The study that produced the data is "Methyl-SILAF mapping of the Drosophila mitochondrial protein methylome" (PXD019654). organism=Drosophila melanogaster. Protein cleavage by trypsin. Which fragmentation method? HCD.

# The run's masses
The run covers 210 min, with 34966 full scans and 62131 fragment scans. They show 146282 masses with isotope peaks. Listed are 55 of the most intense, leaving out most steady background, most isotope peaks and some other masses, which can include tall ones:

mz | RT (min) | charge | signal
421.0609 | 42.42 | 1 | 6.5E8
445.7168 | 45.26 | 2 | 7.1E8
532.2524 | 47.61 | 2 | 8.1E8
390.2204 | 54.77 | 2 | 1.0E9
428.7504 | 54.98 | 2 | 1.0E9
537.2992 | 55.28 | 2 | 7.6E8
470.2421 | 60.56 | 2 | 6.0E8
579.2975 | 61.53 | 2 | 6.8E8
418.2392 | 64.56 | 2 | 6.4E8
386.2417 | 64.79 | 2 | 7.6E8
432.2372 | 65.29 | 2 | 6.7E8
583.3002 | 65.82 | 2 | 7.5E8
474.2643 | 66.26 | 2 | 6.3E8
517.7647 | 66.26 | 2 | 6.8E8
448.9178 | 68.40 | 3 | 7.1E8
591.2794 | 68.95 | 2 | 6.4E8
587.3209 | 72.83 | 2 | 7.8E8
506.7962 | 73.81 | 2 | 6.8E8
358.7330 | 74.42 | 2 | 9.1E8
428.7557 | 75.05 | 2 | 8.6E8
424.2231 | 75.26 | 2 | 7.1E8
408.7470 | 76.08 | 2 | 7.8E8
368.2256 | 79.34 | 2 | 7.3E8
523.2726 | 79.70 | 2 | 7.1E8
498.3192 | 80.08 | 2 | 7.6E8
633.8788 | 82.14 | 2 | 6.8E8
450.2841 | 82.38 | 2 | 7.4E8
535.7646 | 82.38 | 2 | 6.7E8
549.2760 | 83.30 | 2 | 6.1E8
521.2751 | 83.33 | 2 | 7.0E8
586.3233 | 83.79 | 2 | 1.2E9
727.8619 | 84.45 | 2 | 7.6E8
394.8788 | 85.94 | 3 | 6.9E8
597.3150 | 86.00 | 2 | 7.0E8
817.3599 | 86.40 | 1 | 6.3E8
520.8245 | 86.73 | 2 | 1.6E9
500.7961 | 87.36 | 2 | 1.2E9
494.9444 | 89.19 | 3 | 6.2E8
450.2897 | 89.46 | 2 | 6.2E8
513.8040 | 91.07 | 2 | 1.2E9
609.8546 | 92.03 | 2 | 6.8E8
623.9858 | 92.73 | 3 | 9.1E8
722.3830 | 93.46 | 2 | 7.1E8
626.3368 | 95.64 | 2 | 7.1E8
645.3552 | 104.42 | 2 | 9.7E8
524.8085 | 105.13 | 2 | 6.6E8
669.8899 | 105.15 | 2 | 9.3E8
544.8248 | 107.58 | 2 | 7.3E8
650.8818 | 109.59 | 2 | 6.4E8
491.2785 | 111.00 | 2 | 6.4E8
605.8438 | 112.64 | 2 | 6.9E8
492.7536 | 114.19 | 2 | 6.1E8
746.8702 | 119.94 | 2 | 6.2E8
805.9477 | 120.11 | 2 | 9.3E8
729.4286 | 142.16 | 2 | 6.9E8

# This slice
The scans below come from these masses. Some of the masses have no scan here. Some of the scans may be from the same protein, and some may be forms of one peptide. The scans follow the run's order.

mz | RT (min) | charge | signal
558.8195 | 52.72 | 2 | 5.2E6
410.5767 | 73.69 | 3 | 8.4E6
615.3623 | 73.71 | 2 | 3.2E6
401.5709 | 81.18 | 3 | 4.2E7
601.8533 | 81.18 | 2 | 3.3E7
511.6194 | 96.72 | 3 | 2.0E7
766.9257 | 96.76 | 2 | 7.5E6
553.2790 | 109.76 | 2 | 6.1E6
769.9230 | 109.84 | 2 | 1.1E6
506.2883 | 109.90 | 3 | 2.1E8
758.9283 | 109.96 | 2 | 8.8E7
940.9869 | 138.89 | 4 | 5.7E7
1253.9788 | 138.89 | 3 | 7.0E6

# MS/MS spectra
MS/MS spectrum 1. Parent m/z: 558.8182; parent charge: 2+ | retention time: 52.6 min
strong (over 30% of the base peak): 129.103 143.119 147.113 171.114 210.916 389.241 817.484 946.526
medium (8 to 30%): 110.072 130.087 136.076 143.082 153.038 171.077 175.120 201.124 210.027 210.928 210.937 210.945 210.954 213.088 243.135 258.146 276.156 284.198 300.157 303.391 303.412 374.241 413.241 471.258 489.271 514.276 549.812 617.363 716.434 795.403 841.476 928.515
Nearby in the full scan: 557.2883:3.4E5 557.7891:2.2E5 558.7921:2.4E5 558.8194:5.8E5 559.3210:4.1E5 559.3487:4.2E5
Fragment annotation:
147.11: y1
374.24: y3
489.27: y4
617.36: y5
716.43: y6
817.48: y7
946.53: y8
171.11: b2
300.16: b3
129.10: y1-H2O
130.09: y1-NH3
471.26: y4-H2O
928.52: y8-H2O
143.12: a2
549.81: prec-H2O^2
201.12: int(TV)
Proposed peptide: AVETVKDNLK
Estimated probability: 99%

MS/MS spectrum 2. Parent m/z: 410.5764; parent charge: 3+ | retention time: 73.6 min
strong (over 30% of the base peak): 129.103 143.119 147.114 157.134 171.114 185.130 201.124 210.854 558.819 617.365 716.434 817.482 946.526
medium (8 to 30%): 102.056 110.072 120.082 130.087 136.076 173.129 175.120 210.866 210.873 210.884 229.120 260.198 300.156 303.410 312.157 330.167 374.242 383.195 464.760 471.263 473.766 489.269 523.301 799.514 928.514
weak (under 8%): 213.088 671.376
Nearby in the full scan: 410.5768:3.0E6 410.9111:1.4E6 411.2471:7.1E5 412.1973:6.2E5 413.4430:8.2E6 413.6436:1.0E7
Compared with scan 1, the neutral mass is about 113.09 Da heavier. Recurring here: scan 1's y1, y3, y4, y5, y6, y7 and y8.
Fragment annotation:
147.11: y1
260.20: y2
374.24: y3
489.27: y4
617.37: y5
716.43: y6
817.48: y7
946.53: y8
473.77: y8^2
523.30: y9^2
558.82: y10^2
185.13: b2
129.10: y1-H2O
130.09: y1-NH3
471.26: y4-H2O
928.51: y8-H2O
464.76: y8-H2O^2
157.13: a2
143.12: int(AV-CO)
171.11: int(AV)
173.13: int(TV-CO)
201.12: int(TV)
229.12: int(VE)
300.16: int(AVE)
312.16: int(VET-H2O)
330.17: int(VET)
102.06: Imm-E
Proposed peptide: LAVETVKDNLK
Estimated probability: 99%

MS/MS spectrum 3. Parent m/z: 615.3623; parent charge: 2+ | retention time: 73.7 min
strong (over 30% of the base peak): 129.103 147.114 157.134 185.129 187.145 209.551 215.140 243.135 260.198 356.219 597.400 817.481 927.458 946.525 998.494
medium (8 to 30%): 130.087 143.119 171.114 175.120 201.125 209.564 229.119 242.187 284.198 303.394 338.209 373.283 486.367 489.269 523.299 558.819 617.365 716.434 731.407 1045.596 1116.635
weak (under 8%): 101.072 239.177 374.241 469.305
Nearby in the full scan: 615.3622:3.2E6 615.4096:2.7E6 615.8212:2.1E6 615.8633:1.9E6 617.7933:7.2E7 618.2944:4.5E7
The same neutral mass as scan 2, in a different charge state and at about the same time. Shared peaks include scan 2's y3, y4, y5, y6, y7, y8, y9^2 and y10^2.
Fragment annotation:
147.11: y1
260.20: y2
374.24: y3
489.27: y4
617.37: y5
716.43: y6
817.48: y7
946.53: y8
1045.60: y9
523.30: y9^2
1116.64: y10
558.82: y10^2
185.13: b2
284.20: b3
129.10: y1-H2O
130.09: y1-NH3
242.19: y2-H2O
157.13: a2
Proposed peptide: LAVETVKDNLK
Estimated probability: 99%

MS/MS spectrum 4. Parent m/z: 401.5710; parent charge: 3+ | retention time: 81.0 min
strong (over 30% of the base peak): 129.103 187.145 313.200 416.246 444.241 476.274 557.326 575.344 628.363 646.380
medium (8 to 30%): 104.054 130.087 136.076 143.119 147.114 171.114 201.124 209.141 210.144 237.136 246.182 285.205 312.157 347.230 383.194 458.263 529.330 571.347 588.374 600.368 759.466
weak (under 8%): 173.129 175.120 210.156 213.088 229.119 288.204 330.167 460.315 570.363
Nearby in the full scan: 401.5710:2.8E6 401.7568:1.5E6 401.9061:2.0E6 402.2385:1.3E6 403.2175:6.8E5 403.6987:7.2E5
Fragment annotation:
147.11: y1
246.18: y2
347.23: y3
476.27: y4
575.34: y5
646.38: y6
759.47: y7
313.20: b3
444.24: b4
557.33: b5
628.36: b6
129.10: y1-H2O
130.09: y1-NH3
458.26: y4-H2O
285.21: a3
416.25: a4
529.33: a5
600.37: a6
143.12: int(AV-CO)
171.11: int(AV)
173.13: int(TV-CO)
201.12: int(TV)
229.12: int(VE)
312.16: int(VET-H2O)
330.17: int(VET)
104.05: Imm-M
Proposed peptide: RGVMLAVETVK
Estimated probability: 99%

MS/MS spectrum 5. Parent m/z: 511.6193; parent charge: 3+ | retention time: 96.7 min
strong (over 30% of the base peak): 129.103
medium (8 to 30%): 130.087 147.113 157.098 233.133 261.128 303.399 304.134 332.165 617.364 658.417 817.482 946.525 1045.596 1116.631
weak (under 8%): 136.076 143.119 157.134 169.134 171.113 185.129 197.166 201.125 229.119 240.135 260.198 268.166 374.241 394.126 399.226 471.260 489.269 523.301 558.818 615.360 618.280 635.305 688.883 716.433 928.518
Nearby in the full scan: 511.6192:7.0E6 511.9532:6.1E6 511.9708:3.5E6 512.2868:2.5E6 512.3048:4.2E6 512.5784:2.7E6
Compared with scan 3, the neutral mass is about 303.13 Da heavier. Recurring here: that scan's y5, y6, y7, y8, y9, y9^2, y10 and y10^2.
Fragment annotation:
147.11: y1
260.20: y2
374.24: y3
489.27: y4
617.36: y5
716.43: y6
817.48: y7
946.53: y8
1045.60: y9
523.30: y9^2
1116.63: y10
558.82: y10^2
615.36: y11^2
688.88: y12^2
157.10: b2
304.13: b3
130.09: y1-NH3
471.26: y4-H2O
928.52: y8-H2O
240.14: b3-CH4SO
129.10: a2
143.12: int(AV-CO)
157.13: int(LA-CO)
171.11: int(AV)
185.13: int(LA)
201.13: int(TV)
229.12: int(VE)
233.13: int(M[+15.9949]L-CO)
261.13: int(M[+15.9949]L)
332.17: int(M[+15.9949]LA)
Proposed peptide: GVM[+15.9949]LAVETVKDNLK
Estimated probability: 99%

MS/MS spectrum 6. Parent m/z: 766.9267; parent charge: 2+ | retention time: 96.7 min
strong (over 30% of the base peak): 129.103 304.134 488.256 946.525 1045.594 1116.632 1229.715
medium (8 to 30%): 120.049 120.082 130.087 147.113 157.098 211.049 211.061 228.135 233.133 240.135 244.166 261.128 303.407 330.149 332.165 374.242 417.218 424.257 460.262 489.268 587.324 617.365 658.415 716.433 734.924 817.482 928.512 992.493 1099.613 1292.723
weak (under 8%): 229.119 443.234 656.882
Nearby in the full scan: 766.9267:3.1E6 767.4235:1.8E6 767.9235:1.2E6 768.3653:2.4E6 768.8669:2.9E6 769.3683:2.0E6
Same neutral mass as scan 5, in a different charge state and at about the same time. The peaks in common include scan 5's y3, y4, y5, y6, y7, y8, y9 and y10.
Fragment annotation:
147.11: y1
374.24: y3
489.27: y4
617.37: y5
716.43: y6
817.48: y7
946.53: y8
1045.59: y9
1116.63: y10
1229.72: y11
157.10: b2
304.13: b3
417.22: b4
488.26: b5
587.32: b6
130.09: y1-NH3
928.51: y8-H2O
1099.61: y10-NH3
240.14: b3-CH4SO
424.26: b5-CH4SO
129.10: a2
460.26: a5
734.92: prec-CH4SO^2
228.14: int(NL)
229.12: int(VE)
233.13: int(M[+15.9949]L-CO)
261.13: int(M[+15.9949]L)
332.17: int(M[+15.9949]LA)
Proposed peptide: GVM[+15.9949]LAVETVKDNLK
Estimated probability: 99%

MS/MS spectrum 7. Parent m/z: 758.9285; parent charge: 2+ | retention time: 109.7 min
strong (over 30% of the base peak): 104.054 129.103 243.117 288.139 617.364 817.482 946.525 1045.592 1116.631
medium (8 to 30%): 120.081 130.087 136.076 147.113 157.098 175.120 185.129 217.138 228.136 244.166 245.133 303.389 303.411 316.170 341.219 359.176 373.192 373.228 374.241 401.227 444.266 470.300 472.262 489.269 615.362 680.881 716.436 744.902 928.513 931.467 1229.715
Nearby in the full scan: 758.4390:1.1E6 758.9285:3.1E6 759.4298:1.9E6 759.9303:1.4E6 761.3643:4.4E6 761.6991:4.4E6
Compared with scan 5, this peptide measures about 15.99 Da lighter. The peaks in common include that scan's y4, y5, y6, y7, y8, y9, y10 and y11^2. Shifted by that mass, divided by the ion's charge: that scan's b3 to 288.14, y12^2 to 680.88.
Fragment annotation:
147.11: y1
374.24: y3
489.27: y4
617.36: y5
716.44: y6
817.48: y7
946.53: y8
1045.59: y9
1116.63: y10
1229.72: y11
615.36: y11^2
680.88: y12^2
157.10: b2
288.14: b3
401.23: b4
472.26: b5
130.09: y1-NH3
928.51: y8-H2O
129.10: a2
373.23: a4
444.27: a5
185.13: int(LA)
217.14: int(ML-CO)
228.14: int(NL)
245.13: int(ML)
316.17: int(MLA)
104.05: Imm-M
Proposed peptide: GVMLAVETVKDNLK
Estimated probability: 99%

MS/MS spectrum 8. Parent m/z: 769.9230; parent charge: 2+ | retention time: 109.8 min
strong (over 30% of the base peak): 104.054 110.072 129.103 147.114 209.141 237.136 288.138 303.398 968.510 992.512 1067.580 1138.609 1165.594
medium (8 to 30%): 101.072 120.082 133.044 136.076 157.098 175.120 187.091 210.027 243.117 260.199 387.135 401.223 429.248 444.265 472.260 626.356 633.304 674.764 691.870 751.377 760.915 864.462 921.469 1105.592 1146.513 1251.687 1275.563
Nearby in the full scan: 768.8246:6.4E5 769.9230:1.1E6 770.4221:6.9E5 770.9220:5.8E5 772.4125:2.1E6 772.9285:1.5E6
Against scan 7, the neutral mass is about 21.99 Da heavier. Recurring here: that scan's b2, b3, b4, b5 and y1. Shifted by that mass, divided by the ion's charge: that scan's y8 to 968.51, y9 to 1067.58, y10 to 1138.61, y11 to 1251.69, y11^2 to 626.36.
Fragment annotation:
147.11: y1
260.20: y2
968.51: y8
1067.58: y9
1138.61: y10
1251.69: y11
626.36: y11^2
691.87: y12^2
157.10: b2
288.14: b3
401.22: b4
472.26: b5
1165.59: b11
129.10: a2
444.27: a5
760.92: prec-H2O^2
104.05: Imm-M
Proposed peptide: GVMLAVETVKDNLK with a sodium ion in place of a proton (+21.982 Da); the site is not settled
Estimated probability: 90%

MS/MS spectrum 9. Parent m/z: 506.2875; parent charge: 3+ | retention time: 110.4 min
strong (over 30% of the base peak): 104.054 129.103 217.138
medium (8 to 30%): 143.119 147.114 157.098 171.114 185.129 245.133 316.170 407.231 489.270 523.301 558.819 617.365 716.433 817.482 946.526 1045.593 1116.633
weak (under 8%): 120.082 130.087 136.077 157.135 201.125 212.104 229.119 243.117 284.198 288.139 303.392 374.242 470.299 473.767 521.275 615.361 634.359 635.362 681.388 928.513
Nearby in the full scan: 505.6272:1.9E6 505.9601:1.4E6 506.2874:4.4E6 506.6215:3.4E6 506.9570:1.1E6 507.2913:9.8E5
Same neutral mass as scan 7, at another charge. The peaks in common include scan 7's y4, y5, y6, y7, y8, y9, y10 and y11^2.
Fragment annotation:
147.11: y1
374.24: y3
489.27: y4
617.37: y5
716.43: y6
817.48: y7
946.53: y8
473.77: y8^2
1045.59: y9
523.30: y9^2
1116.63: y10
558.82: y10^2
615.36: y11^2
157.10: b2
288.14: b3
130.09: y1-NH3
928.51: y8-H2O
129.10: a2
143.12: int(AV-CO)
157.14: int(LA-CO)
171.11: int(AV)
185.13: int(LA)
201.13: int(TV)
217.14: int(ML-CO)
229.12: int(VE)
245.13: int(ML)
284.20: int(LAV)
316.17: int(MLA)
104.05: Imm-M
Proposed peptide: GVMLAVETVKDNLK
Estimated probability: 99%

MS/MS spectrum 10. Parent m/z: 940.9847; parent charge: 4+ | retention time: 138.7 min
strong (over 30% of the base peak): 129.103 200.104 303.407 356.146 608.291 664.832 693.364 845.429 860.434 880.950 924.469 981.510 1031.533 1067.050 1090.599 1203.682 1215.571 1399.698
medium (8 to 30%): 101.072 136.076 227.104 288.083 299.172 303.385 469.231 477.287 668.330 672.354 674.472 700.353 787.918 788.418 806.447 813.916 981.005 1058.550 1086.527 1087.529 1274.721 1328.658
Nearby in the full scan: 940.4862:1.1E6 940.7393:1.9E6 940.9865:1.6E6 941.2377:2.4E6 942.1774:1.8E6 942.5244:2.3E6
Fragment annotation:
477.29: y4
693.36: y6
806.45: y7
1090.60: y10
1203.68: y11
1274.72: y12
787.92: y15^2
845.43: y16^2
880.95: y17^2
924.47: y18^2
981.01: y19^2
1031.53: y20^2
1067.05: y21^2
672.35: b6
860.43: b8
1086.53: b10
1215.57: b11
608.29: b11^2
1328.66: b12
664.83: b12^2
1399.70: b13
700.35: b13^2
813.92: b15^2
129.10: y1-H2O
200.10: int(AQ)
227.10: int(PE)
288.08: int(N[+0.9840]GD)
299.17: int(AQV)
356.15: int(PEE)
469.23: int(PEEI)
668.33: int(PEEIAQ)
101.07: Imm-Q
788.42: y15^2 isotope
981.51: y19^2 isotope
1087.53: b10 isotope
Proposed peptide: TMSRPVSTPEEIAQVATISAN[+0.9840]GDQAIGNLISEAMKK as its M+2 isotope
Estimated probability: 90%

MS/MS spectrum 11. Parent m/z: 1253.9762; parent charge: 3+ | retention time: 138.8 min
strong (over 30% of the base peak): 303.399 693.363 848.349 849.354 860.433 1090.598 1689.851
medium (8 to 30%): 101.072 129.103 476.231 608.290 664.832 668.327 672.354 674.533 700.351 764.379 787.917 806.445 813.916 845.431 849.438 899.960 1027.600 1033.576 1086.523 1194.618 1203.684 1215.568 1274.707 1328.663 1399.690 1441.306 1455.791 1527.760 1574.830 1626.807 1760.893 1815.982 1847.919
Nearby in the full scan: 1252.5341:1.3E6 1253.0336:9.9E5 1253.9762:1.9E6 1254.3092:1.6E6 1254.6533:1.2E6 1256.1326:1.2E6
Fragment annotation:
693.36: y6
806.45: y7
1033.58: y9
1090.60: y10
1203.68: y11
1274.71: y12
1574.83: y15
787.92: y15^2
1689.85: y16
845.43: y16^2
1760.89: y17
1847.92: y18
476.23: b4
672.35: b6
860.43: b8
1086.52: b10
1215.57: b11
608.29: b11^2
1328.66: b12
664.83: b12^2
1399.69: b13
700.35: b13^2
1527.76: b14
764.38: b14^2
1626.81: b15
813.92: b15^2
849.44: b16^2
899.96: b17^2
129.10: y1-H2O
668.33: int(PEEIAQ)
101.07: Imm-Q
Proposed peptide: TMSRPVSTPEEIAQVATISAN[+0.9840]GDQAIGNLISEAMKK as its M+1 isotope
Estimated probability: 90%

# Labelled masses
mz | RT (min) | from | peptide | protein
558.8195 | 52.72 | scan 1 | AVETVKDNLK | Hsp60A
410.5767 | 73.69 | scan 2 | LAVETVKDNLK | Hsp60A
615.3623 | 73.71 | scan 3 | LAVETVKDNLK | Hsp60A
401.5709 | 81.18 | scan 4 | RGVMLAVETVK | Hsp60A
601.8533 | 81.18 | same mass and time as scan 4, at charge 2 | RGVMLAVETVK | Hsp60A
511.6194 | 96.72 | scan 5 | GVM[+15.9949]LAVETVKDNLK | Hsp60A
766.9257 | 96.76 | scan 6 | GVM[+15.9949]LAVETVKDNLK | Hsp60A
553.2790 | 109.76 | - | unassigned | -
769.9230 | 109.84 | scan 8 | GVMLAVETVKDNLK + a sodium ion in place of a proton (+21.982 Da) (site open) | Hsp60A
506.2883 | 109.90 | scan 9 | GVMLAVETVKDNLK | Hsp60A
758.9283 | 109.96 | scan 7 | GVMLAVETVKDNLK | Hsp60A
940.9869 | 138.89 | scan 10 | TMSRPVSTPEEIAQVATISAN[+0.9840]GDQAIGNLISEAMKK as its M+2 isotope | Hsp60A
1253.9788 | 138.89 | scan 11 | TMSRPVSTPEEIAQVATISAN[+0.9840]GDQAIGNLISEAMKK as its M+1 isotope | Hsp60A

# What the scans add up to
- Scans 1, 2, 3, 4, 5, 6, 7, 8, 9, 10 and 11: 5 peptides of Heat shock protein 60A (Hsp60A, O02649). These scans cover residues 138-188 of its 573 residues.